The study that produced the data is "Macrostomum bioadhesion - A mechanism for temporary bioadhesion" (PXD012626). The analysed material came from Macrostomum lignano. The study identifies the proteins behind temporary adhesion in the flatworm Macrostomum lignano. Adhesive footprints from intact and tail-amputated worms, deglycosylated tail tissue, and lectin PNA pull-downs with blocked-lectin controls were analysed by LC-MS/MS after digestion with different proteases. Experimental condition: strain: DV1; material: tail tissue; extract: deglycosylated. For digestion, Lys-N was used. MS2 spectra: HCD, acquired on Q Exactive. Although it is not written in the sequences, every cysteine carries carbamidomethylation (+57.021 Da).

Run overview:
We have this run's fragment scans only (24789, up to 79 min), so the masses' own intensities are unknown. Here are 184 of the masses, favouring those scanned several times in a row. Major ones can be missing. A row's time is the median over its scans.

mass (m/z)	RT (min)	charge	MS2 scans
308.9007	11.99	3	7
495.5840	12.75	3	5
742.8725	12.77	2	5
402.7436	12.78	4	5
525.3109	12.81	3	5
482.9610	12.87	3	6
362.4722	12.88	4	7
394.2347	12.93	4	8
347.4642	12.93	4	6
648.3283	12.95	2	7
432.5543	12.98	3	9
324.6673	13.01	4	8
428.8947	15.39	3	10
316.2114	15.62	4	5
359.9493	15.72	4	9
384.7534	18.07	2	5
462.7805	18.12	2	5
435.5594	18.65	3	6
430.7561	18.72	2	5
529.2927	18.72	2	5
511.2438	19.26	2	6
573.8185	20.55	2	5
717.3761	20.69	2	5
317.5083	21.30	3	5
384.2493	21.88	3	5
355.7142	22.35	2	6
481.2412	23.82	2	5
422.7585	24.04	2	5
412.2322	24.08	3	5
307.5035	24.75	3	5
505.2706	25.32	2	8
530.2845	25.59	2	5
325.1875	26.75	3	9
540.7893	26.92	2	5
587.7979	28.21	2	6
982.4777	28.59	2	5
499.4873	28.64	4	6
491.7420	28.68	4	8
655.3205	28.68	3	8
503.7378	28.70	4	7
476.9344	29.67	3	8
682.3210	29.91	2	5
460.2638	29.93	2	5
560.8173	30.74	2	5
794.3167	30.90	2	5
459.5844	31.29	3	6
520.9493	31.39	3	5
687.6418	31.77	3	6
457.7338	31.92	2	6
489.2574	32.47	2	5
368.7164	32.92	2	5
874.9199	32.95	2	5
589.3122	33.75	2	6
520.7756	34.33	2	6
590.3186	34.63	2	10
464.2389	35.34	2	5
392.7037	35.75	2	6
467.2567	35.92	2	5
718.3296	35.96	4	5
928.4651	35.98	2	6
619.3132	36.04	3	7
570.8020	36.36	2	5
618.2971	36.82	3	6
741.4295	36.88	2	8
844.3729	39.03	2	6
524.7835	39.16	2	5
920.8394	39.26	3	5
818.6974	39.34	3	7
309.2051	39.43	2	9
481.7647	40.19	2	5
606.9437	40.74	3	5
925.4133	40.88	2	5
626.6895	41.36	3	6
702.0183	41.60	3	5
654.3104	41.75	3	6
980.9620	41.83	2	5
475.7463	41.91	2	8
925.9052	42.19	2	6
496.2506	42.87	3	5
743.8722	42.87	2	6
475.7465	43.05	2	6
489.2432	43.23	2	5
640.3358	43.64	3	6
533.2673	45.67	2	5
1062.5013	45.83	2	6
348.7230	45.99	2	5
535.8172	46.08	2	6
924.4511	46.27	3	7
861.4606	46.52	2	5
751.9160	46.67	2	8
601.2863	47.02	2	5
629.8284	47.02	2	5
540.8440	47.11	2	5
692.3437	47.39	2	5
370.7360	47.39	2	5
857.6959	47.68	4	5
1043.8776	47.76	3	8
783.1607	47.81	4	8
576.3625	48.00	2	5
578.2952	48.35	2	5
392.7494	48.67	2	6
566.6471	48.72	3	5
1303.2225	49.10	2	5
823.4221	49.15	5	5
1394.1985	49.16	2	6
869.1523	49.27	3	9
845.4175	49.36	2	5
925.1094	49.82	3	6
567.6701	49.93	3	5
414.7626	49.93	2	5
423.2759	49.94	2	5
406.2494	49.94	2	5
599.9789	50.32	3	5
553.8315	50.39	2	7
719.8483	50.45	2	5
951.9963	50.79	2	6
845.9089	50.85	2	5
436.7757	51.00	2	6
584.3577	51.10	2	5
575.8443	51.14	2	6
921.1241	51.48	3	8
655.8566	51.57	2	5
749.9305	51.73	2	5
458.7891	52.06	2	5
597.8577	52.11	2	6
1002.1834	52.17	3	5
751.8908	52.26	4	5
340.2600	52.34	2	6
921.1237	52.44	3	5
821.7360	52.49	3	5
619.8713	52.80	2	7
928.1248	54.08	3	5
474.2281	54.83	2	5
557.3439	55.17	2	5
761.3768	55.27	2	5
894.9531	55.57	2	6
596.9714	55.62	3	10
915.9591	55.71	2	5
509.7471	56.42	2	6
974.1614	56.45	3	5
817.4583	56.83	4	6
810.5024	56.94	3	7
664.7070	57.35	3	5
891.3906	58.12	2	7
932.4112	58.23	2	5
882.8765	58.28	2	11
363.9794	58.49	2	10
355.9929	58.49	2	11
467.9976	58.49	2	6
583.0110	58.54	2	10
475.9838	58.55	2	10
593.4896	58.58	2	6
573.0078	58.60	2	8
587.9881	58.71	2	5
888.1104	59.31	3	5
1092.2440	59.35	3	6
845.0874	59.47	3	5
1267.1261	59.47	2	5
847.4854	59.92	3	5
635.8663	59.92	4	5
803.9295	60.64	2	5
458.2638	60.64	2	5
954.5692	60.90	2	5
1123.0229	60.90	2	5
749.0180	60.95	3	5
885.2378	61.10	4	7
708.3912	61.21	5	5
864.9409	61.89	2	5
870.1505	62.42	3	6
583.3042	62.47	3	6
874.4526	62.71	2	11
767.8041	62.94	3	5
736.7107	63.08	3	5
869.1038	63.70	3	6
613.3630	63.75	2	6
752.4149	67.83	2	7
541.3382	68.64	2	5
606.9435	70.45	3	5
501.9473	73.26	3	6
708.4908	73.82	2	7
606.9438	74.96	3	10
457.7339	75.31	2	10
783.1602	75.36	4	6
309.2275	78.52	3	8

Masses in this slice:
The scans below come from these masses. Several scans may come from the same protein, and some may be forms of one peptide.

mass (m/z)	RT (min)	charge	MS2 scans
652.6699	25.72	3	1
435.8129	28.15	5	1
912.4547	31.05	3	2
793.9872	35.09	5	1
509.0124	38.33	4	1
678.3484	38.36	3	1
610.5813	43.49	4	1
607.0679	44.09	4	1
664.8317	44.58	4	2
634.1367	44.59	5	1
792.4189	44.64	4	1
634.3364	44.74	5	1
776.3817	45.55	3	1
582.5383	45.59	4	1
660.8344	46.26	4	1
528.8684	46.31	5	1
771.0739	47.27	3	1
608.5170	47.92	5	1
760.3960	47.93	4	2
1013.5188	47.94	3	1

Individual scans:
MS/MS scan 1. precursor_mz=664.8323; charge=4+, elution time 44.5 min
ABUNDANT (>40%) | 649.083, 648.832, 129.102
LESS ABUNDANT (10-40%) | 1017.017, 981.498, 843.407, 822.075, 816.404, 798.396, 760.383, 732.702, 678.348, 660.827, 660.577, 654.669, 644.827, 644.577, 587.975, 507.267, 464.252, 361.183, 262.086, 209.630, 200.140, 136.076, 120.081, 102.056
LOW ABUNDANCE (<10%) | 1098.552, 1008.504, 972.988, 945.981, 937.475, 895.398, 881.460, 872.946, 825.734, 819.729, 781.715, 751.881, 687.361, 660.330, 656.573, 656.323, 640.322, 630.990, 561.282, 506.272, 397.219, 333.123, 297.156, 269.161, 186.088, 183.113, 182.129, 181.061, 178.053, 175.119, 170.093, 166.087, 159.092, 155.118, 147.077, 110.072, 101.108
Candidates:
- KANM[Oxidation]YAAELEELRASLESSERSR - 0.99
From: Paramyosin (A0A1I8JI03)
Assigned peaks: 101.108 (a1), 102.056 (E immonium), 136.076 (Y immonium), 175.119 (y1), 182.129 (b2-H2O), 183.113 (b2-NH3), 186.088 (AN internal), 200.140 (b2), 209.630 (y3(2+)), 262.086 (NM[Oxidation] internal), 297.156 (b3-NH3), 333.123 (ANM[Oxidation] internal), 361.183 (y6(2+)), 397.219 (b4-CH4SO), 464.252 (y12(3+)), 507.267 (y13(3+)), 561.282 (y10(2+)), 587.975 (y15(3+)), 630.990 (y16(3+)), 648.832 (precursor-CH4SO(4+)), 649.083 (precursor-CH4SO(4+) M+1), 654.669 (y17(3+)), 660.330 (precursor-H2O(4+)), 660.577 (precursor-NH3(4+)), 660.827 (precursor-NH3(4+) M+1), 678.348 (y18(3+)), 687.361 (y12-NH3(2+)), 732.702 (y19(3+)), 751.881 (y13-NH3(2+)), 781.715 (y20(3+)), 816.404 (y14-NH3(2+)), 819.729 (y21(3+)), 843.407 (y22(3+)), 872.946 (y15-NH3(2+)), 881.460 (y15(2+)), 895.398 (b8), 937.475 (y16-NH3(2+)), 945.981 (y16(2+)), 972.988 (y17-NH3(2+)), 981.498 (y17(2+)), 1008.504 (y18-NH3(2+)), 1017.017 (y18(2+)), 1098.552 (y19(2+))

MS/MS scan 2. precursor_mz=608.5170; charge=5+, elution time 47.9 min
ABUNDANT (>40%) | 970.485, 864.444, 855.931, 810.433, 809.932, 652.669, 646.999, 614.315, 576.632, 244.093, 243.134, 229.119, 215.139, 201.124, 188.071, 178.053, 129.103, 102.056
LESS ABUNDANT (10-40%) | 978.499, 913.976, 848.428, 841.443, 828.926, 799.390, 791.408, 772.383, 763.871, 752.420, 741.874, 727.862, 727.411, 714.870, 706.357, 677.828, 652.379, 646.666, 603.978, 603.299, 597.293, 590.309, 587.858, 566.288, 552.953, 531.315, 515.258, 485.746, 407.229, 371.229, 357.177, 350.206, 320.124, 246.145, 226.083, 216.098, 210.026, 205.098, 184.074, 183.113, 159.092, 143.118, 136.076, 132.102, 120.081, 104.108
Candidates:
- KLEQDINELEVALDNANRARAEGDKNL - 0.99
From: Paramyosin (A0A1I8JI03)
Assigned peaks: 102.056 (E immonium), 132.102 (y1), 229.119 (y2-NH3), 246.145 (y2), 357.177 (QDI internal), 371.229 (b3), 485.746 (b8(2+)), 515.258 (y14(3+)), 552.953 (y15(3+)), 576.632 (y16(3+)), 597.293 (b5-NH3), 614.315 (b5), 652.669 (y18(3+)), 706.357 (y13-NH3(2+)), 714.870 (y13(2+)), 763.871 (y14-NH3(2+)), 772.383 (y14(2+)), 828.926 (y15(2+)), 841.443 (b7), 855.931 (y16-NH3(2+)), 864.444 (y16(2+)), 913.976 (y17(2+)), 970.485 (b8), 978.499 (y18(2+))

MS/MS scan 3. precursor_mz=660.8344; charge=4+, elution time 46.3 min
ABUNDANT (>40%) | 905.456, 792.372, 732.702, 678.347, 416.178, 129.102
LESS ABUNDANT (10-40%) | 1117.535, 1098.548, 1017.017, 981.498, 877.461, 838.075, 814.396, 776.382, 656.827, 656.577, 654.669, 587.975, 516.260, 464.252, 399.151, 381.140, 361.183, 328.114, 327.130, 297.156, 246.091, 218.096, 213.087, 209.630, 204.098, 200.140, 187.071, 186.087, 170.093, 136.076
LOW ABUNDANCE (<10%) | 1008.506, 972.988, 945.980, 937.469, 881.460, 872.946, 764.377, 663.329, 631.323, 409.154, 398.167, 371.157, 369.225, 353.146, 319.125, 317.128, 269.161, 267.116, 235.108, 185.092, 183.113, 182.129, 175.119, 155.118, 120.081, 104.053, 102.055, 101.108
Compared with scan 1, the neutral mass is about 15.99 Da lighter. Shared peaks include that scan's y15(3+), y16(2+), y17(2+), y17(3+), y18(2+), y18(3+), y19(2+) and y19(3+). Moved by the same mass, divided by the ion's charge: scan 1's y20(3+) to 776.382, y21(3+) to 814.396, y22(3+) to 838.075.
Candidates:
- KANMYAAELEELRASLESSERSR - 0.99
From: Paramyosin (A0A1I8JI03)
Assigned peaks: 101.108 (a1), 102.055 (E immonium), 104.053 (M immonium), 136.076 (Y immonium), 175.119 (y1), 182.129 (b2-H2O), 183.113 (b2-NH3), 200.140 (b2), 209.630 (y3(2+)), 297.156 (b3-NH3), 317.128 (ANM internal), 361.183 (y6(2+)), 409.154 (NMY internal), 464.252 (y12(3+)), 587.975 (y15(3+)), 654.669 (y17(3+)), 656.577 (precursor-NH3(4+)), 656.827 (precursor-NH3(4+) M+1), 678.347 (y18(3+)), 732.702 (y19(3+)), 776.382 (y20(3+)), 814.396 (y21(3+)), 838.075 (y22(3+)), 872.946 (y15-NH3(2+)), 881.460 (y15(2+)), 937.469 (y16-NH3(2+)), 945.980 (y16(2+)), 972.988 (y17-NH3(2+)), 981.498 (y17(2+)), 1008.506 (y18-NH3(2+)), 1017.017 (y18(2+)), 1098.548 (y19(2+))

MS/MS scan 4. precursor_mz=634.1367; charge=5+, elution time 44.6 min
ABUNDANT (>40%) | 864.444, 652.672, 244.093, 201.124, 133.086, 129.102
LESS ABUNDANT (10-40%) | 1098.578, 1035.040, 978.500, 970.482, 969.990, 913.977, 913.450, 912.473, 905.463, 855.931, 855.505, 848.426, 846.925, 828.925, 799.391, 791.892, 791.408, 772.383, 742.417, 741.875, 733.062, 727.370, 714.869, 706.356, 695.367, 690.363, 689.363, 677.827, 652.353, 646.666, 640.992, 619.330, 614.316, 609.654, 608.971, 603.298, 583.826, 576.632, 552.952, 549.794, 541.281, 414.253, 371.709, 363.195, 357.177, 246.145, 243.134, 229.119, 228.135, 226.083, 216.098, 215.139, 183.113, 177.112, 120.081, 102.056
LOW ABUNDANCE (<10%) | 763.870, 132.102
Against scan 2, this peptide measures about 128.10 Da heavier. Shared peaks include that scan's y14(2+), y15(2+), y15(3+), y16(2+), y16(3+), y17(2+), y18(2+) and y18(3+). Moved by the same mass, divided by the ion's charge: scan 2's b5 to 742.417 (b6 here), b8 to 1098.578 (b9 here), b8(2+) to 549.794 (b9(2+) here).
Candidates:
- KKLEQDINELEVALDNANRARAEGDKNL - 0.90
From: Paramyosin (A0A1I8JI03)
Assigned peaks: 102.056 (E immonium), 129.102 (b2(2+)), 132.102 (y1), 215.139 (LE-CO internal), 216.098 (QD-CO internal), 228.135 (y2-H2O), 229.119 (y2-NH3), 243.134 (LE internal), 244.093 (QD internal), 246.145 (y2), 357.177 (QDI internal), 363.195 (b6-NH3(2+)), 371.709 (b6(2+)), 541.281 (b9-NH3(2+)), 549.794 (b9(2+)), 552.952 (y15(3+)), 576.632 (y16(3+)), 609.654 (y17(3+)), 652.672 (y18(3+)), 690.363 (y19(3+)), 706.356 (y13-NH3(2+)), 714.869 (y13(2+)), 742.417 (b6), 763.870 (y14-NH3(2+)), 772.383 (y14(2+)), 828.925 (y15(2+)), 855.931 (y16-NH3(2+)), 864.444 (y16(2+)), 905.463 (y17-NH3(2+)), 913.977 (y17(2+)), 969.990 (y18-NH3(2+)), 978.500 (y18(2+)), 1035.040 (y19(2+)), 1098.578 (b9)

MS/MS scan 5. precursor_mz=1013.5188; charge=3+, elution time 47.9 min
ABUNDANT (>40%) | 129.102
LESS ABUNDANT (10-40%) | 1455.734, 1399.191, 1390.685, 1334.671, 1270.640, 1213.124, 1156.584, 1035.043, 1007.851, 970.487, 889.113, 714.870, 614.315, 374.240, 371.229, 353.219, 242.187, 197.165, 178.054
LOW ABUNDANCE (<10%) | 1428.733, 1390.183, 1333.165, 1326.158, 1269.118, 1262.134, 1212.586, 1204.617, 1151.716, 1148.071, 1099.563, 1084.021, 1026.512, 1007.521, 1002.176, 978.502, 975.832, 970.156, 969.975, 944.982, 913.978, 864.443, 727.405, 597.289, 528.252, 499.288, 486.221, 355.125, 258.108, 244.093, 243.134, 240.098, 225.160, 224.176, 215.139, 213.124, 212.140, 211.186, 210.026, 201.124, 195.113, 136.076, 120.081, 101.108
The same neutral mass as scan 2, in a different charge state and at about the same time. Recurring here: that scan's b3, b5, b8, y13(2+), y16(2+), y17(2+) and y18(2+).
Candidates:
- KLEQDINELEVALDNANRARAEGDKNL - 0.90
From: Paramyosin (A0A1I8JI03)
Assigned peaks: 101.108 (a1), 215.139 (LE-CO internal), 224.176 (b2-H2O), 225.160 (b2-NH3), 240.098 (EQ-H2O internal), 242.187 (b2), 243.134 (LE internal), 244.093 (QD internal), 258.108 (EQ internal), 353.219 (b3-H2O), 371.229 (b3), 374.240 (y3), 486.221 (LEQD internal), 499.288 (b4), 597.289 (b5-NH3), 614.315 (b5), 714.870 (y13(2+)), 727.405 (b6), 864.443 (y16(2+)), 913.978 (y17(2+)), 970.487 (b8), 978.502 (y18(2+)), 1007.521 (precursor-H2O(3+)), 1007.851 (precursor-NH3(3+)), 1035.043 (y19(2+)), 1099.563 (y20(2+)), 1148.071 (y21-NH3(2+)), 1156.584 (y21(2+)), 1204.617 (y22-NH3(2+)), 1213.124 (y22(2+)), 1262.134 (y23-NH3(2+)), 1270.640 (y23(2+)), 1326.158 (y24-NH3(2+)), 1333.165 (b24(2+)), 1334.671 (y24(2+)), 1390.183 (y25-H2O(2+)), 1390.685 (y25-NH3(2+)), 1399.191 (y25(2+)), 1428.733 (y13), 1455.734 (y26(2+))

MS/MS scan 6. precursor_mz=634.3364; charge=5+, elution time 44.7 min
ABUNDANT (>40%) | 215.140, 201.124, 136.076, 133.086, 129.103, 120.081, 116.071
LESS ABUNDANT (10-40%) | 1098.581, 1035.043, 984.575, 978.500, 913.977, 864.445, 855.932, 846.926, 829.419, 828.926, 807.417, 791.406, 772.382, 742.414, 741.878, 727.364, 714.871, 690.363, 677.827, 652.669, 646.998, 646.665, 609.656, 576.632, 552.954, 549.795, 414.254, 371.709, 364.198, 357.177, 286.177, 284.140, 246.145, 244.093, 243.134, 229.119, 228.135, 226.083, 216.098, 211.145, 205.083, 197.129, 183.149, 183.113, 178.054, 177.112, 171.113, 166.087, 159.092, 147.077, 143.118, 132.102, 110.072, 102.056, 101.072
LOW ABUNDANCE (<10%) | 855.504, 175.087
Candidates:
- KKLEQDINELEVALDNANRARAEGDKNL at M+1 - 0.90
From: Paramyosin (A0A1I8JI03)
Assigned peaks: 101.072 (Q immonium), 102.056 (E immonium), 129.103 (b2(2+)), 132.102 (y1), 228.135 (y2-H2O), 229.119 (y2-NH3), 246.145 (y2), 357.177 (QDI internal), 371.709 (b6(2+)), 549.795 (b9(2+)), 552.954 (y15(3+)), 576.632 (y16(3+)), 609.656 (y17(3+)), 652.669 (y18(3+)), 690.363 (y19(3+)), 714.871 (y13(2+)), 742.414 (b6), 772.382 (y14(2+)), 828.926 (y15(2+)), 855.932 (y16-NH3(2+)), 864.445 (y16(2+)), 913.977 (y17(2+)), 978.500 (y18(2+)), 1035.043 (y19(2+)), 1098.581 (b9)

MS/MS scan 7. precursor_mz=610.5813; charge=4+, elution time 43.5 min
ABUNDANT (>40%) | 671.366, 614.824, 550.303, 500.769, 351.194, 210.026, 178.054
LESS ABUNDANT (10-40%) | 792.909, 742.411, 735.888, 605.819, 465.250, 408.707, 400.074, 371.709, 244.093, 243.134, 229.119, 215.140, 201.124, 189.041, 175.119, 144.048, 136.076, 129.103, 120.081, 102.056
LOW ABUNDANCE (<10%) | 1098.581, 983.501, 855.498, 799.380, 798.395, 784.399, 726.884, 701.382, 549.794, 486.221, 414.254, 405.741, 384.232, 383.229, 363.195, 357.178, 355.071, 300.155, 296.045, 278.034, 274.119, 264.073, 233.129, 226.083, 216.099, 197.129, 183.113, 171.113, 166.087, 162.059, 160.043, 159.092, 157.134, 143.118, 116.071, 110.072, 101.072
Relative to scan 4, the neutral mass is about 727.35 Da lighter. Shared peaks include scan 4's b2(2+), b6, b6(2+), b9 and b9(2+). Shifted by that mass, divided by the ion's charge: scan 4's y13(2+) to 351.194 (y6(2+) here), y14(2+) to 408.707 (y7(2+) here), y15(2+) to 465.250 (y8(2+) here), y16(2+) to 500.769 (y9(2+) here), y17(2+) to 550.303 (y10(2+) here).
Candidates:
- KKLEQDINELEVALDNANRAR - 0.99
From: Paramyosin (A0A1I8JI03)
Assigned peaks: 101.072 (Q immonium), 102.056 (E immonium), 129.103 (b2(2+)), 143.118 (VA-CO internal), 171.113 (VA internal), 175.119 (y1), 201.124 (DI-CO internal), 215.140 (LE-CO internal), 216.099 (QD-CO internal), 229.119 (DI internal), 243.134 (LE internal), 244.093 (QD internal), 300.155 (EVA internal), 351.194 (y6(2+)), 357.178 (QDI internal), 363.195 (b6-NH3(2+)), 371.709 (b6(2+)), 408.707 (y7(2+)), 465.250 (y8(2+)), 486.221 (LEQD internal), 500.769 (y9(2+)), 549.794 (b9(2+)), 550.303 (y10(2+)), 605.819 (y11-H2O(2+)), 614.824 (y11(2+)), 671.366 (y12(2+)), 701.382 (y6), 726.884 (y13-H2O(2+)), 735.888 (y13(2+)), 742.411 (b6), 784.399 (y14-NH3(2+)), 792.909 (y14(2+)), 798.395 (y7-H2O), 799.380 (y7-NH3), 855.498 (b7), 983.501 (y9-NH3), 1098.581 (b9)

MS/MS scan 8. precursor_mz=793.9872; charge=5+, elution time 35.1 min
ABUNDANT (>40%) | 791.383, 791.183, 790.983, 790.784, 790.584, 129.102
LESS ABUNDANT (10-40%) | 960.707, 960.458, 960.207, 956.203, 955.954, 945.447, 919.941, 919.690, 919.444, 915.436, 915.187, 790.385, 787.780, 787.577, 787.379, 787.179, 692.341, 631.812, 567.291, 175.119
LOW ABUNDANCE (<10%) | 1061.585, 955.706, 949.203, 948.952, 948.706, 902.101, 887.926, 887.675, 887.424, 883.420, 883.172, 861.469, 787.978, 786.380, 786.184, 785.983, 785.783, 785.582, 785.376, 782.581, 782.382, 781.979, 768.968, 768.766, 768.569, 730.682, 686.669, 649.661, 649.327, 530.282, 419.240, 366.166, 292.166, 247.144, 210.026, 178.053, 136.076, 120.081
Candidates:
- KYQQQLREMQSQVEDEQRQRDEARELAMSAER - 0.60
From: Paramyosin (A0A1I8JI03), if the peptide is right
Assigned peaks: 136.076 (Y immonium), 175.119 (y1), 292.166 (b2), 567.291 (y10(2+)), 631.812 (y11(2+)), 649.327 (y16(3+)), 649.661 (y16(3+) M+1), 692.341 (y17(3+)), 730.682 (y18(3+)), 790.385 (precursor-H2O(5+)), 790.584 (precursor-NH3(5+)), 790.784 (precursor-NH3(5+) M+1), 790.983 (precursor-NH3(5+) M+2), 791.183 (precursor-NH3(5+) M+3), 902.101 (b21(3+))

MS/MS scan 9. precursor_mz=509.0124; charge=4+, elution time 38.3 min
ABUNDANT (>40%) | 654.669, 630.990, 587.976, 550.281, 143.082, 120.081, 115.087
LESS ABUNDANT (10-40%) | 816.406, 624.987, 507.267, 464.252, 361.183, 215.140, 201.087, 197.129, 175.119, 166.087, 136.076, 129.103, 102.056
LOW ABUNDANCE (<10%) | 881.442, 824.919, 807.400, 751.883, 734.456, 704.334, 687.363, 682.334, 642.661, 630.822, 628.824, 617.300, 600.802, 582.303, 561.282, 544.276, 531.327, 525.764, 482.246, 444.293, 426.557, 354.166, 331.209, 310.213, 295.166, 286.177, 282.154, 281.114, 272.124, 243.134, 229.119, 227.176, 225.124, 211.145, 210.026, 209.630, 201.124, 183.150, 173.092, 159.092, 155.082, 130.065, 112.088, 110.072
Against scan 3, this peptide measures about 607.29 Da lighter. The peaks in common include scan 3's y1, y3(2+), y6(2+), y12(3+), y15(3+) and y17(3+).
Candidates:
- AAELEELRASLESSERSR - 0.99
From: Paramyosin (A0A1I8JI03)
Assigned peaks: 102.056 (E immonium), 112.088 (R-NH3 immonium), 115.087 (a2), 143.082 (b2), 173.092 (AE-CO internal), 175.119 (y1), 201.087 (AE internal), 201.124 (SL internal), 209.630 (y3(2+)), 215.140 (EL-CO internal), 225.124 (EL-H2O internal), 243.134 (EL internal), 272.124 (b3), 361.183 (y6(2+)), 426.557 (y11(3+)), 464.252 (y12(3+)), 482.246 (y8(2+)), 507.267 (y13(3+)), 525.764 (y9(2+)), 550.281 (y14(3+)), 561.282 (y10(2+)), 587.976 (y15(3+)), 617.300 (y5-NH3), 630.822 (y11-NH3(2+)), 630.990 (y16(3+)), 654.669 (y17(3+)), 687.363 (y12-NH3(2+)), 704.334 (y6-NH3), 751.883 (y13-NH3(2+)), 816.406 (y14-NH3(2+)), 824.919 (y14(2+))

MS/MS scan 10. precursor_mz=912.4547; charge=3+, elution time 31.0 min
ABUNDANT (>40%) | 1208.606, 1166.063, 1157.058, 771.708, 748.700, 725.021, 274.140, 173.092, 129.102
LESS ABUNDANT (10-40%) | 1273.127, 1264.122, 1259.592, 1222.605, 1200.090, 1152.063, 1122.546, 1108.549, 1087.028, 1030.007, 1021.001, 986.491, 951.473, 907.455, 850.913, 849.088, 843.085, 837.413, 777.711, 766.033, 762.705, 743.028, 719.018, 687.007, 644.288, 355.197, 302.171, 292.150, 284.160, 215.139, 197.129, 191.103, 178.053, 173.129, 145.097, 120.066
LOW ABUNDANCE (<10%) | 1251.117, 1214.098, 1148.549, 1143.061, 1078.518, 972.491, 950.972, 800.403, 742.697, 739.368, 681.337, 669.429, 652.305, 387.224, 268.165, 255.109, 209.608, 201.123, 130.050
Candidates:
- KAAESERTEAADRVGELSASNASLTAT - 0.90
From: Paramyosin (A0A1I8JI03)
Assigned peaks: 120.066 (y1), 173.092 (y2-H2O), 173.129 (LS-CO internal), 191.103 (y2), 197.129 (LT-H2O internal), 201.123 (LS internal), 215.139 (LT internal), 274.140 (y3-H2O), 284.160 (SLT-H2O internal), 292.150 (y3), 302.171 (SLT internal), 387.224 (y4-H2O), 850.913 (b16(2+)), 907.455 (b17(2+)), 950.972 (b18(2+)), 951.473 (b18(2+) M+1), 986.491 (b19(2+)), 1021.001 (b20-H2O(2+)), 1030.007 (b20(2+)), 1078.518 (b21-NH3(2+)), 1087.028 (b21(2+)), 1122.546 (b22(2+)), 1157.058 (b23-H2O(2+)), 1166.063 (b23(2+)), 1214.098 (b24-NH3(2+)), 1222.605 (b24(2+)), 1259.592 (b12), 1264.122 (b25-H2O(2+)), 1273.127 (b25(2+))

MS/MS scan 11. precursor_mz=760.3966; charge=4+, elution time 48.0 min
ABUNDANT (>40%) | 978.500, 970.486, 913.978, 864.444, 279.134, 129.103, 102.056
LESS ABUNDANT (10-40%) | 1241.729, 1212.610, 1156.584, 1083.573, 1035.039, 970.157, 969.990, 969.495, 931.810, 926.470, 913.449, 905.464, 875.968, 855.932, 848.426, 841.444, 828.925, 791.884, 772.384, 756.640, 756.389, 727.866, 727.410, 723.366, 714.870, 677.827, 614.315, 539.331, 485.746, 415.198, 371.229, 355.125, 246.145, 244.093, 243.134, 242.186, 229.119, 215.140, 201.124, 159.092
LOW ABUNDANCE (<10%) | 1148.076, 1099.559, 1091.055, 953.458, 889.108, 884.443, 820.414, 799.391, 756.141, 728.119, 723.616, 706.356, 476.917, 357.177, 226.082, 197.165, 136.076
The same neutral mass as scan 2, at another charge and at about the same time. Shared peaks include scan 2's b8(2+), y2, y13(2+), y14(2+), y15(2+), y16(2+), y17(2+) and y18(2+).
Candidates:
- KLEQDINELEVALDNANRARAEGDKNL - 0.99
From: Paramyosin (A0A1I8JI03)
Assigned peaks: 102.056 (E immonium), 215.140 (LE-CO internal), 229.119 (y2-NH3), 242.186 (b2), 243.134 (LE internal), 244.093 (QD internal), 246.145 (y2), 357.177 (QDI internal), 371.229 (b3), 476.917 (y13(3+)), 485.746 (b8(2+)), 614.315 (b5), 706.356 (y13-NH3(2+)), 714.870 (y13(2+)), 756.141 (precursor-NH3(4+)), 756.389 (precursor-NH3(4+) M+1), 756.640 (precursor-NH3(4+) M+2), 772.384 (y14(2+)), 820.414 (y15-NH3(2+)), 828.925 (y15(2+)), 841.444 (b7), 855.932 (y16-NH3(2+)), 864.444 (y16(2+)), 889.108 (b24(3+)), 905.464 (y17-NH3(2+)), 913.978 (y17(2+)), 931.810 (b25(3+)), 953.458 (b8-NH3), 969.495 (y18-H2O(2+)), 969.990 (y18-NH3(2+)), 970.486 (b8), 978.500 (y18(2+)), 1035.039 (y19(2+)), 1083.573 (b9), 1091.055 (y20-NH3(2+)), 1099.559 (y20(2+)), 1148.076 (y21-NH3(2+)), 1156.584 (y21(2+)), 1212.610 (b10)

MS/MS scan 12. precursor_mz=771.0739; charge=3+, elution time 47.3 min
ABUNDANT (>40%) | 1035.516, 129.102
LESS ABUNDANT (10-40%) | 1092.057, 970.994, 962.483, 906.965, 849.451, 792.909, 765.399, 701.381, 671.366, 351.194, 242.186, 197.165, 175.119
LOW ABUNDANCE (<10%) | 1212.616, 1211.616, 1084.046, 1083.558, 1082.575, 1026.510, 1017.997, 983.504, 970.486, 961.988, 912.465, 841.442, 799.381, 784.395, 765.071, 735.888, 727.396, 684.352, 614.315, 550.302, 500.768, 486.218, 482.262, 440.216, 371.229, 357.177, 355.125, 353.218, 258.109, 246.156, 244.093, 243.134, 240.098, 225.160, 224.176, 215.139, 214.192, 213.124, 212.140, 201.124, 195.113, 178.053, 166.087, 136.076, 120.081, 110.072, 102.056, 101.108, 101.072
Compared with scan 7, this peptide measures about 128.10 Da lighter. The peaks in common include scan 7's y1, y6, y6(2+), y9(2+), y10(2+), y12(2+), y13(2+) and y14(2+). Moved by the same mass: that scan's b6 to 614.315 (b5 here), b7 to 727.396 (b6 here), b9 to 970.486 (b8 here).
Candidates:
- KLEQDINELEVALDNANRAR - 0.99
From: Paramyosin (A0A1I8JI03)
Assigned peaks: 101.072 (Q immonium), 101.108 (a1), 102.056 (E immonium), 175.119 (y1), 214.192 (a2), 215.139 (LE-CO internal), 224.176 (b2-H2O), 225.160 (b2-NH3), 240.098 (EQ-H2O internal), 242.186 (b2), 243.134 (LE internal), 244.093 (QD internal), 246.156 (y2), 258.109 (EQ internal), 351.194 (y6(2+)), 353.218 (b3-H2O), 357.177 (QDI internal), 371.229 (b3), 482.262 (b4-NH3), 486.218 (LEQD internal), 500.768 (y9(2+)), 550.302 (y10(2+)), 614.315 (b5), 671.366 (y12(2+)), 684.352 (y6-NH3), 701.381 (y6), 727.396 (b6), 735.888 (y13(2+)), 765.071 (precursor-H2O(3+)), 765.399 (precursor-NH3(3+)), 784.395 (y14-NH3(2+)), 792.909 (y14(2+)), 799.381 (y7-NH3), 841.442 (b7), 849.451 (y15(2+)), 906.965 (y16(2+)), 912.465 (y8-NH3), 961.988 (y17-H2O(2+)), 962.483 (y17-NH3(2+)), 970.486 (b8), 970.994 (y17(2+)), 983.504 (y9-NH3), 1026.510 (y18-H2O(2+)), 1035.516 (y18(2+)), 1082.575 (y10-NH3), 1092.057 (y19(2+)), 1211.616 (y11-NH3), 1212.616 (b10)

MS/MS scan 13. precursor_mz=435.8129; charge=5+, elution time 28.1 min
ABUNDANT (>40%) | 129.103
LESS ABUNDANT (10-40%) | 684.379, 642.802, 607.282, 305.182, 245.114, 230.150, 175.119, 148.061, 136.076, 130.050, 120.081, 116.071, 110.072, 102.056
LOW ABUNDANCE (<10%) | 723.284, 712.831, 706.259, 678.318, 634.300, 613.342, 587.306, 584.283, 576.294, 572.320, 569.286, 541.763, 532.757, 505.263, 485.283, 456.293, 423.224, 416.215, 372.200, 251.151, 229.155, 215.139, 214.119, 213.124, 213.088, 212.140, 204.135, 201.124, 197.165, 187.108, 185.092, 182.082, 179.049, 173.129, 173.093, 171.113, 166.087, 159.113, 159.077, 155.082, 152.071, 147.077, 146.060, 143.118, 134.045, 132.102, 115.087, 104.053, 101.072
Candidates:
- KNHQRAMESMAASVEAETKG - 0.90
From: Paramyosin (A0A1I8JI03)
Assigned peaks: 101.072 (Q immonium), 102.056 (E immonium), 104.053 (M immonium), 110.072 (H immonium), 187.108 (y2-NH3), 204.135 (y2), 305.182 (y3), 416.215 (y4-H2O), 505.263 (y5), 532.757 (b9-H2O(2+)), 541.763 (b9(2+)), 607.282 (b10(2+)), 634.300 (y6), 642.802 (b11(2+)), 678.318 (b12(2+)), 712.831 (b13-H2O(2+))

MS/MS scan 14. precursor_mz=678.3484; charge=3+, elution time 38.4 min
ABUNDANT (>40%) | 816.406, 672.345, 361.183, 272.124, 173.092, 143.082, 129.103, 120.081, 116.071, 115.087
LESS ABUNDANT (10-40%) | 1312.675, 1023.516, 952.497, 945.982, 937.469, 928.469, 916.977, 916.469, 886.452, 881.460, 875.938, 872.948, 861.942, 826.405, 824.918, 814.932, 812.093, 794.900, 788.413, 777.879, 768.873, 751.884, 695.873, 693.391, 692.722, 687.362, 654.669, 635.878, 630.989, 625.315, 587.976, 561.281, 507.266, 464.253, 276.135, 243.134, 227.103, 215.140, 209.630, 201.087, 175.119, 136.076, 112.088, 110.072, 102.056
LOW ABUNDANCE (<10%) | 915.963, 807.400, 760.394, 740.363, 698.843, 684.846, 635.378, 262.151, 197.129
Same neutral mass as scan 9, at another charge and at about the same time. Shared peaks include scan 9's y1, y3(2+), y6(2+), y10(2+), y14(2+), y15(3+), y16(3+) and y17(3+).
Candidates:
- AAELEELRASLESSERSR - 0.99
From: Paramyosin (A0A1I8JI03)
Assigned peaks: 102.056 (E immonium), 112.088 (R-NH3 immonium), 115.087 (a2), 143.082 (b2), 173.092 (AE-CO internal), 175.119 (y1), 201.087 (AE internal), 209.630 (y3(2+)), 215.140 (EL-CO internal), 243.134 (EL internal), 262.151 (y2), 272.124 (b3), 361.183 (y6(2+)), 561.281 (y10(2+)), 587.976 (y15(3+)), 630.989 (y16(3+)), 654.669 (y17(3+)), 672.345 (precursor-H2O(3+)), 687.362 (y12-NH3(2+)), 695.873 (y12(2+)), 751.884 (y13-NH3(2+)), 760.394 (y13(2+)), 816.406 (y14-NH3(2+)), 824.918 (y14(2+)), 872.948 (y15-NH3(2+)), 881.460 (y15(2+)), 886.452 (b16(2+)), 937.469 (y16-NH3(2+)), 945.982 (y16(2+)), 1312.675 (b12)

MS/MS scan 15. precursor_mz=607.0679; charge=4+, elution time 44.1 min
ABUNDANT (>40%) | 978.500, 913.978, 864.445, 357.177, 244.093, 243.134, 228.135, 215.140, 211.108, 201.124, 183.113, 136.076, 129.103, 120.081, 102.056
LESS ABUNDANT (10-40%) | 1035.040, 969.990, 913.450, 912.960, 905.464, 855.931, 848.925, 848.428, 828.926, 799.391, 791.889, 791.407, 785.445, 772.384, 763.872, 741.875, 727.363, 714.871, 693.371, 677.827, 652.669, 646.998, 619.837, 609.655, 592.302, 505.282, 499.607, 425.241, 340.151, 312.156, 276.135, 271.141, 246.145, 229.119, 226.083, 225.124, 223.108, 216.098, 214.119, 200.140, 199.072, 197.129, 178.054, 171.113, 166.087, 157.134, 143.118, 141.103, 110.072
Relative to scan 5, the neutral mass is about 613.29 Da lighter. Recurring here: that scan's y13(2+), y16(2+), y17(2+), y18(2+) and y19(2+).
Candidates:
- INELEVALDNANRARAEGDKNL - 0.90
From: Paramyosin (A0A1I8JI03)
Assigned peaks: 102.056 (E immonium), 200.140 (a2), 211.108 (b2-NH3), 228.135 (b2), 229.119 (y2-NH3), 246.145 (y2), 340.151 (b3-NH3), 357.177 (b3), 609.655 (y17(3+)), 652.669 (y18(3+)), 714.871 (y13(2+)), 763.872 (y14-NH3(2+)), 772.384 (y14(2+)), 828.926 (y15(2+)), 855.931 (y16-NH3(2+)), 864.445 (y16(2+)), 905.464 (y17-NH3(2+)), 913.978 (y17(2+)), 969.990 (y18-NH3(2+)), 978.500 (y18(2+)), 1035.040 (y19(2+))

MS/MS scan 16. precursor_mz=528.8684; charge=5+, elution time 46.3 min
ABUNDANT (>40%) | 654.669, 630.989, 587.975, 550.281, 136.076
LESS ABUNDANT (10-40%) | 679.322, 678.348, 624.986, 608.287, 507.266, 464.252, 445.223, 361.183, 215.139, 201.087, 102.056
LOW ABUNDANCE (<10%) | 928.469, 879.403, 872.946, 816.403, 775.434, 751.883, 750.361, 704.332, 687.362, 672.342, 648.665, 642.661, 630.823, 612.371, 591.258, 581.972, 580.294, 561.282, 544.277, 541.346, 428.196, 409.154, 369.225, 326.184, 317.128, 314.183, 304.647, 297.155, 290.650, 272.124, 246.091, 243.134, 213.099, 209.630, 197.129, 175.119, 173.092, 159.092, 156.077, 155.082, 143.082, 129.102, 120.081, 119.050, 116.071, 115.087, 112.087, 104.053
Same neutral mass as scan 3, at another charge and at about the same time. Shared peaks include that scan's y1, y3(2+), y6(2+), y12(3+), y15(3+), y17(3+) and y18(3+).
Candidates:
- KANMYAAELEELRASLESSERSR - 0.99
From: Paramyosin (A0A1I8JI03)
Assigned peaks: 102.056 (E immonium), 104.053 (M immonium), 112.087 (R-NH3 immonium), 115.087 (AA-CO internal), 136.076 (Y immonium), 143.082 (AA internal), 173.092 (AE-CO internal), 175.119 (y1), 201.087 (AE internal), 209.630 (y3(2+)), 215.139 (EL-CO internal), 243.134 (EL internal), 246.091 (NM internal), 272.124 (AAE internal), 297.155 (b3-NH3), 304.647 (b5(2+)), 314.183 (b3), 317.128 (ANM internal), 361.183 (y6(2+)), 409.154 (NMY internal), 428.196 (b4-NH3), 445.223 (b4), 464.252 (y12(3+)), 550.281 (y14(3+)), 561.282 (y10(2+)), 580.294 (a5), 587.975 (y15(3+)), 591.258 (b5-NH3), 608.287 (b5), 630.823 (y11-NH3(2+)), 630.989 (y16(3+)), 654.669 (y17(3+)), 678.348 (y18(3+)), 679.322 (b6), 687.362 (y12-NH3(2+)), 704.332 (y6-NH3), 750.361 (b7), 816.403 (y14-NH3(2+)), 872.946 (y15-NH3(2+)), 879.403 (b8)

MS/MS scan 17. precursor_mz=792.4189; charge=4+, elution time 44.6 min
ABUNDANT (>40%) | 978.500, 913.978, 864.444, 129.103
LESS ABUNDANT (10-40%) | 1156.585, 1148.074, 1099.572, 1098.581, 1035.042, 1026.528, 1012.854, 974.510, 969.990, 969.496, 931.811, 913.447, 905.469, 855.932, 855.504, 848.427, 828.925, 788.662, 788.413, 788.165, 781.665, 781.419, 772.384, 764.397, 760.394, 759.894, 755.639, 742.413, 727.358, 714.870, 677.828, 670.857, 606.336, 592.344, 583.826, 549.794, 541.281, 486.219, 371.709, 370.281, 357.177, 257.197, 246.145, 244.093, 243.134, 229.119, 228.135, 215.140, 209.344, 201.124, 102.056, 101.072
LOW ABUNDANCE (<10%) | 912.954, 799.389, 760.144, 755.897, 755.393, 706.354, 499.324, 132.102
The same neutral mass as scan 4, at another charge and at about the same time. Shared peaks include that scan's y2, y13(2+), y14(2+), y15(2+), y16(2+), y17(2+), y18(2+) and y19(2+).
Candidates:
- KKLEQDINELEVALDNANRARAEGDKNL - 0.99
From: Paramyosin (A0A1I8JI03)
Assigned peaks: 101.072 (Q immonium), 102.056 (E immonium), 129.103 (b2(2+)), 132.102 (y1), 215.140 (LE-CO internal), 228.135 (y2-H2O), 229.119 (y2-NH3), 243.134 (LE internal), 244.093 (QD internal), 246.145 (y2), 257.197 (b2), 357.177 (QDI internal), 370.281 (b3), 371.709 (b6(2+)), 486.219 (LEQD internal), 499.324 (b4), 541.281 (b9-NH3(2+)), 549.794 (b9(2+)), 606.336 (b10(2+)), 670.857 (b11(2+)), 706.354 (y13-NH3(2+)), 714.870 (y13(2+)), 742.413 (b6), 760.394 (y27(4+)), 772.384 (y14(2+)), 788.165 (precursor-NH3(4+)), 788.413 (precursor-NH3(4+) M+1), 788.662 (precursor-NH3(4+) M+2), 828.925 (y15(2+)), 855.932 (y16-NH3(2+)), 864.444 (y16(2+)), 905.469 (y17-NH3(2+)), 913.978 (y17(2+)), 931.811 (b25(3+)), 969.496 (y18-H2O(2+)), 969.990 (y18-NH3(2+)), 974.510 (b26(3+)), 978.500 (y18(2+)), 1026.528 (y19-NH3(2+)), 1035.042 (y19(2+)), 1098.581 (b9), 1099.572 (y20(2+)), 1148.074 (y21-NH3(2+)), 1156.585 (y21(2+))

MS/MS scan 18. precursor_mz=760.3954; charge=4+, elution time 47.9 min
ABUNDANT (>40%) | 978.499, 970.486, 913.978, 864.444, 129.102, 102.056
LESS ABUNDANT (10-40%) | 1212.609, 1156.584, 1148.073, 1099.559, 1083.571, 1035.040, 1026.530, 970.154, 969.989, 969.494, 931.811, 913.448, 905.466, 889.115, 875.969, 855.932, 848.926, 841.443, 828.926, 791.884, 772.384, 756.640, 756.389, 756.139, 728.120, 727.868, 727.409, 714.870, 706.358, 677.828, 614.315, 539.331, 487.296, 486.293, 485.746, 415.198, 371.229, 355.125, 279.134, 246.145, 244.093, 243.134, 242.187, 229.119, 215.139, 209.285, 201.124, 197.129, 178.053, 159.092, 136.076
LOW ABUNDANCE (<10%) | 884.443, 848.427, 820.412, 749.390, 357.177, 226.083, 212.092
The same neutral mass as scan 2, in a different charge state and at about the same time. The peaks in common include that scan's b8(2+), y2, y13(2+), y14(2+), y15(2+), y16(2+), y17(2+) and y18(2+).
Candidates:
- KLEQDINELEVALDNANRARAEGDKNL - 0.99
From: Paramyosin (A0A1I8JI03)
Assigned peaks: 102.056 (E immonium), 215.139 (LE-CO internal), 229.119 (y2-NH3), 242.187 (b2), 243.134 (LE internal), 244.093 (QD internal), 246.145 (y2), 357.177 (QDI internal), 371.229 (b3), 485.746 (b8(2+)), 614.315 (b5), 706.358 (y13-NH3(2+)), 714.870 (y13(2+)), 756.139 (precursor-NH3(4+)), 756.389 (precursor-NH3(4+) M+1), 756.640 (precursor-NH3(4+) M+2), 772.384 (y14(2+)), 820.412 (y15-NH3(2+)), 828.926 (y15(2+)), 841.443 (b7), 855.932 (y16-NH3(2+)), 864.444 (y16(2+)), 889.115 (b24(3+)), 905.466 (y17-NH3(2+)), 913.978 (y17(2+)), 931.811 (b25(3+)), 969.494 (y18-H2O(2+)), 969.989 (y18-NH3(2+)), 970.486 (b8), 978.499 (y18(2+)), 1026.530 (y19-NH3(2+)), 1035.040 (y19(2+)), 1083.571 (b9), 1099.559 (y20(2+)), 1148.073 (y21-NH3(2+)), 1156.584 (y21(2+)), 1212.609 (b10)

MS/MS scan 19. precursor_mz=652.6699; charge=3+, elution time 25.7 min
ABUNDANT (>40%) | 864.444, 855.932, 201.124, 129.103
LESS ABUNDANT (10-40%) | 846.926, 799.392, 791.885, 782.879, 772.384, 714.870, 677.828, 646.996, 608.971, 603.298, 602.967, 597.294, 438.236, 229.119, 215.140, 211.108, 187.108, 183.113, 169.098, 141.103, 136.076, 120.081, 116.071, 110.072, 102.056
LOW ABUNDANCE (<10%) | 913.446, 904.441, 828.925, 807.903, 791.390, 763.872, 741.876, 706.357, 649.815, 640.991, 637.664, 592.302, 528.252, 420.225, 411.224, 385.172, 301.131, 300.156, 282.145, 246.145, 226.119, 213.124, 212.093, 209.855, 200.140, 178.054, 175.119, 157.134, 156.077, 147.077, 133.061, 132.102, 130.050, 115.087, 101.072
Against scan 15, the neutral mass is about 469.25 Da lighter. Shared peaks include scan 15's y2, y13(2+), y14(2+), y15(2+) and y16(2+).
Candidates:
- EVALDNANRARAEGDKNL - 0.90
From: Paramyosin (A0A1I8JI03)
Assigned peaks: 102.056 (a1), 132.102 (y1), 201.124 (a2), 211.108 (b2-H2O), 229.119 (b2), 246.145 (y2), 282.145 (b3-H2O), 300.156 (b3), 646.996 (precursor-NH3(3+)), 706.357 (y13-NH3(2+)), 714.870 (y13(2+)), 763.872 (y14-NH3(2+)), 772.384 (y14(2+)), 782.879 (b15-H2O(2+)), 791.885 (b15(2+)), 828.925 (y15(2+)), 846.926 (b16-H2O(2+)), 855.932 (b16(2+)), 864.444 (y16(2+)), 904.441 (b17-NH3(2+))

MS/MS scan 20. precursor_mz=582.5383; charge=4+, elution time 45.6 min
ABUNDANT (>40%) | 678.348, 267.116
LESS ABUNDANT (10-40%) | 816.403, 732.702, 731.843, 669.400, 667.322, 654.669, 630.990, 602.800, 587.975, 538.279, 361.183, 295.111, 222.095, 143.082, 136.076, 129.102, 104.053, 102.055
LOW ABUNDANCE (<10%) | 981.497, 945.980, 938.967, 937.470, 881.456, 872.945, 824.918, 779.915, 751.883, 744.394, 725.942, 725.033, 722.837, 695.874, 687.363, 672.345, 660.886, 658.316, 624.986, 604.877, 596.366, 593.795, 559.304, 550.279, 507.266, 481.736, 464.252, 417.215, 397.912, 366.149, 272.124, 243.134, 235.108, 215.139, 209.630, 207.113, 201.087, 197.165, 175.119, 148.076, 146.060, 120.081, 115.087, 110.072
Against scan 14, this peptide measures about 294.10 Da heavier. Recurring here: scan 14's y6(2+), y12(2+), y14(2+), y15(2+), y15(3+), y16(2+), y16(3+) and y17(3+).
Candidates:
- MYAAELEELRASLESSERSR - 0.99
From: Paramyosin (A0A1I8JI03)
Assigned peaks: 102.055 (E immonium), 104.053 (M immonium), 115.087 (AA-CO internal), 136.076 (Y immonium), 143.082 (AA internal), 175.119 (y1), 201.087 (AE internal), 207.113 (YA-CO internal), 209.630 (y3(2+)), 215.139 (EL-CO internal), 235.108 (YA internal), 243.134 (EL internal), 267.116 (a2), 272.124 (AAE internal), 295.111 (b2), 361.183 (y6(2+)), 366.149 (b3), 464.252 (y12(3+)), 507.266 (y13(3+)), 550.279 (y14(3+)), 587.975 (y15(3+)), 630.990 (y16(3+)), 654.669 (y17(3+)), 678.348 (y18(3+)), 687.363 (y12-NH3(2+)), 695.874 (y12(2+)), 732.702 (y19(3+)), 751.883 (y13-NH3(2+)), 816.403 (y14-NH3(2+)), 824.918 (y14(2+)), 872.945 (y15-NH3(2+)), 881.456 (y15(2+)), 937.470 (y16-NH3(2+)), 945.980 (y16(2+)), 981.497 (y17(2+))

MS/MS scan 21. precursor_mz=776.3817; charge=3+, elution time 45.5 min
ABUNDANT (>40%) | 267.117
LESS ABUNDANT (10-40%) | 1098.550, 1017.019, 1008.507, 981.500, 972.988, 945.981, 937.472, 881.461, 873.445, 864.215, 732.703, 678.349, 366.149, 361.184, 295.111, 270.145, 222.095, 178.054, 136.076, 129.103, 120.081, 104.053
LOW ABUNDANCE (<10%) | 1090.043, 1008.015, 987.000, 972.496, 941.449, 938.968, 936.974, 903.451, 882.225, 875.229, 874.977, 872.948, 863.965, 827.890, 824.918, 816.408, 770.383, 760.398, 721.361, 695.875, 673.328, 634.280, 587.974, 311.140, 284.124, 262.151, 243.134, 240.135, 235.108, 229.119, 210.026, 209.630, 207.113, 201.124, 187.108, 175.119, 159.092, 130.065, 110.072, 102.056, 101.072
Same neutral mass as scan 20, at another charge and at about the same time. The peaks in common include that scan's y6(2+), y12(2+), y14(2+), y15(2+), y16(2+), y17(2+), y18(3+) and y19(3+).
Candidates:
- MYAAELEELRASLESSERSR - 0.99
From: Paramyosin (A0A1I8JI03)
Assigned peaks: 102.056 (E immonium), 104.053 (M immonium), 136.076 (Y immonium), 175.119 (y1), 201.124 (SL internal), 207.113 (YA-CO internal), 209.630 (y3(2+)), 235.108 (YA internal), 243.134 (EL internal), 262.151 (y2), 267.117 (a2), 295.111 (b2), 361.184 (y6(2+)), 366.149 (b3), 678.349 (y18(3+)), 695.875 (y12(2+)), 721.361 (y6), 732.703 (y19(3+)), 760.398 (y13(2+)), 770.383 (precursor-H2O(3+)), 816.408 (y14-NH3(2+)), 824.918 (y14(2+)), 872.948 (y15-NH3(2+)), 873.445 (y15-NH3(2+) M+1), 881.461 (y15(2+)), 936.974 (y16-H2O(2+)), 937.472 (y16-NH3(2+)), 945.981 (y16(2+)), 972.496 (y17-H2O(2+)), 972.988 (y17-NH3(2+)), 981.500 (y17(2+)), 1008.015 (y18-H2O(2+)), 1008.507 (y18-NH3(2+)), 1017.019 (y18(2+)), 1090.043 (y19-NH3(2+)), 1098.550 (y19(2+))

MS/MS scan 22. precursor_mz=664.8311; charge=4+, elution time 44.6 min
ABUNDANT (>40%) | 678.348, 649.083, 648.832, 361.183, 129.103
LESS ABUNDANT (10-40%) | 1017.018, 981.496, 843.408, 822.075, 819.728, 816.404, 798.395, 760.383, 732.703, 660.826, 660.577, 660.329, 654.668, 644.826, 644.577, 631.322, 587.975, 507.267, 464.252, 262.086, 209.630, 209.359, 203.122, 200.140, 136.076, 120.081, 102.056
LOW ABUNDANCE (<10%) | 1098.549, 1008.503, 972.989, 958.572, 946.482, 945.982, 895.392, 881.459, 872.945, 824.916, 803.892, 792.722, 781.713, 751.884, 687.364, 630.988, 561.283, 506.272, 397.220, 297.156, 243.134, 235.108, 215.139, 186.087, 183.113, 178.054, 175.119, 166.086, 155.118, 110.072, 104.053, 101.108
Same precursor as scan 1 and at about the same time. Recurring here: scan 1's y17(3+), y18(2+), y18(3+), y19(2+), y19(3+), y20(3+), y21(3+) and y22(3+).
Candidates:
- KANM[Oxidation]YAAELEELRASLESSERSR - 0.99
From: Paramyosin (A0A1I8JI03)
Assigned peaks: 101.108 (a1), 102.056 (E immonium), 104.053 (M immonium), 136.076 (Y immonium), 175.119 (y1), 183.113 (b2-NH3), 186.087 (AN internal), 200.140 (b2), 209.630 (y3(2+)), 215.139 (EL-CO internal), 235.108 (YA internal), 243.134 (EL internal), 262.086 (NM[Oxidation] internal), 297.156 (b3-NH3), 361.183 (y6(2+)), 397.220 (b4-CH4SO), 464.252 (y12(3+)), 507.267 (y13(3+)), 561.283 (y10(2+)), 587.975 (y15(3+)), 630.988 (y16(3+)), 631.322 (b6-CH4SO), 648.832 (precursor-CH4SO(4+)), 649.083 (precursor-CH4SO(4+) M+1), 654.668 (y17(3+)), 660.329 (precursor-H2O(4+)), 660.577 (precursor-NH3(4+)), 660.826 (precursor-NH3(4+) M+1), 678.348 (y18(3+)), 687.364 (y12-NH3(2+)), 732.703 (y19(3+)), 751.884 (y13-NH3(2+)), 781.713 (y20(3+)), 803.892 (b14(2+)), 816.404 (y14-NH3(2+)), 819.728 (y21(3+)), 824.916 (y14(2+)), 843.408 (y22(3+)), 872.945 (y15-NH3(2+)), 881.459 (y15(2+)), 895.392 (b8), 945.982 (y16(2+)), 946.482 (y16(2+) M+1), 972.989 (y17-NH3(2+)), 981.496 (y17(2+)), 1008.503 (y18-NH3(2+)), 1017.018 (y18(2+)), 1098.549 (y19(2+))

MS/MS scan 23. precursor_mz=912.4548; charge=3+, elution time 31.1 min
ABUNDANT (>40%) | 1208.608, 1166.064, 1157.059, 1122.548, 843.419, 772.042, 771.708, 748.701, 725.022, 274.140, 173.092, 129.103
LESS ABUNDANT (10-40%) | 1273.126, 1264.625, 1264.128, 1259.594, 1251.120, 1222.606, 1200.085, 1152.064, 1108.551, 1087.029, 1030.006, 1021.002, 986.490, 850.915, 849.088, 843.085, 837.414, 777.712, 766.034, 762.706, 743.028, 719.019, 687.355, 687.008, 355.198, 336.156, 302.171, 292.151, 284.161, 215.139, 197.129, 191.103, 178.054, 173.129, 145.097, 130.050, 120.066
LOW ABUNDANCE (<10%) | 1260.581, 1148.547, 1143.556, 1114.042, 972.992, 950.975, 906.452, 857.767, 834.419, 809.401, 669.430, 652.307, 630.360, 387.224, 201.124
The same precursor as scan 10 and at about the same time. Recurring here: that scan's b21(2+), b22(2+), b23(2+), b24(2+), b25(2+), y1, y2 and y3.
Candidates:
- KAAESERTEAADRVGELSASNASLTAT - 0.90
From: Paramyosin (A0A1I8JI03)
Assigned peaks: 120.066 (y1), 173.092 (y2-H2O), 173.129 (LS-CO internal), 191.103 (y2), 197.129 (LT-H2O internal), 201.124 (LS internal), 215.139 (LT internal), 274.140 (y3-H2O), 284.161 (SLT-H2O internal), 292.151 (y3), 302.171 (SLT internal), 387.224 (y4-H2O), 850.915 (b16(2+)), 906.452 (precursor-H2O(3+)), 950.975 (b18(2+)), 986.490 (b19(2+)), 1021.002 (b20-H2O(2+)), 1030.006 (b20(2+)), 1087.029 (b21(2+)), 1114.042 (b22-NH3(2+)), 1122.548 (b22(2+)), 1157.059 (b23-H2O(2+)), 1166.064 (b23(2+)), 1222.606 (b24(2+)), 1259.594 (b12), 1264.128 (b25-H2O(2+)), 1264.625 (b25-NH3(2+)), 1273.126 (b25(2+))

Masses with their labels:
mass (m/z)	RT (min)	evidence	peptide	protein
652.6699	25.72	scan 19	EVALDNANRARAEGDKNL	Paramyosin (A0A1I8JI03)
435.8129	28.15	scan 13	KNHQRAMESMAASVEAETKG	Paramyosin (A0A1I8JI03)
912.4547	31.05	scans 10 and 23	KAAESERTEAADRVGELSASNASLTAT	Paramyosin (A0A1I8JI03)
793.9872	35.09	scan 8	KYQQQLREMQSQVEDEQRQRDEARELAMSAER (uncertain)	Paramyosin (A0A1I8JI03), if the peptide is right
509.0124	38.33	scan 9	AAELEELRASLESSERSR	Paramyosin (A0A1I8JI03)
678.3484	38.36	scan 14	AAELEELRASLESSERSR	Paramyosin (A0A1I8JI03)
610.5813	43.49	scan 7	KKLEQDINELEVALDNANRAR	Paramyosin (A0A1I8JI03)
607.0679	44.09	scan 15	INELEVALDNANRARAEGDKNL	Paramyosin (A0A1I8JI03)
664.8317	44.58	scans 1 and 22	KANM[Oxidation]YAAELEELRASLESSERSR	Paramyosin (A0A1I8JI03)
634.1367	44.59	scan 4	KKLEQDINELEVALDNANRARAEGDKNL	Paramyosin (A0A1I8JI03)
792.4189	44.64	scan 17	KKLEQDINELEVALDNANRARAEGDKNL	Paramyosin (A0A1I8JI03)
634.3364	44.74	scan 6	KKLEQDINELEVALDNANRARAEGDKNL at M+1	Paramyosin (A0A1I8JI03)
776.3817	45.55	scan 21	MYAAELEELRASLESSERSR	Paramyosin (A0A1I8JI03)
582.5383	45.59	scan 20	MYAAELEELRASLESSERSR	Paramyosin (A0A1I8JI03)
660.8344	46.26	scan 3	KANMYAAELEELRASLESSERSR	Paramyosin (A0A1I8JI03)
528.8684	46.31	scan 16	KANMYAAELEELRASLESSERSR	Paramyosin (A0A1I8JI03)
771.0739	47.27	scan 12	KLEQDINELEVALDNANRAR	Paramyosin (A0A1I8JI03)
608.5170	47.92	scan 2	KLEQDINELEVALDNANRARAEGDKNL	Paramyosin (A0A1I8JI03)
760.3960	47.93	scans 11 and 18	KLEQDINELEVALDNANRARAEGDKNL	Paramyosin (A0A1I8JI03)
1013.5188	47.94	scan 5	KLEQDINELEVALDNANRARAEGDKNL	Paramyosin (A0A1I8JI03)

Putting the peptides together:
- Scans 1, 2, 3, 4, 5, 6, 7, 9, 10, 11, 12, 13, 14, 15, 16, 17, 18, 19, 20, 21, 22 and 23: 11 peptides of Paramyosin (A0A1I8JI03). These scans cover residues 1614-1633, 1642-1669 and 1703-1752 of its 1988 residues. Scan 8 may belong here too.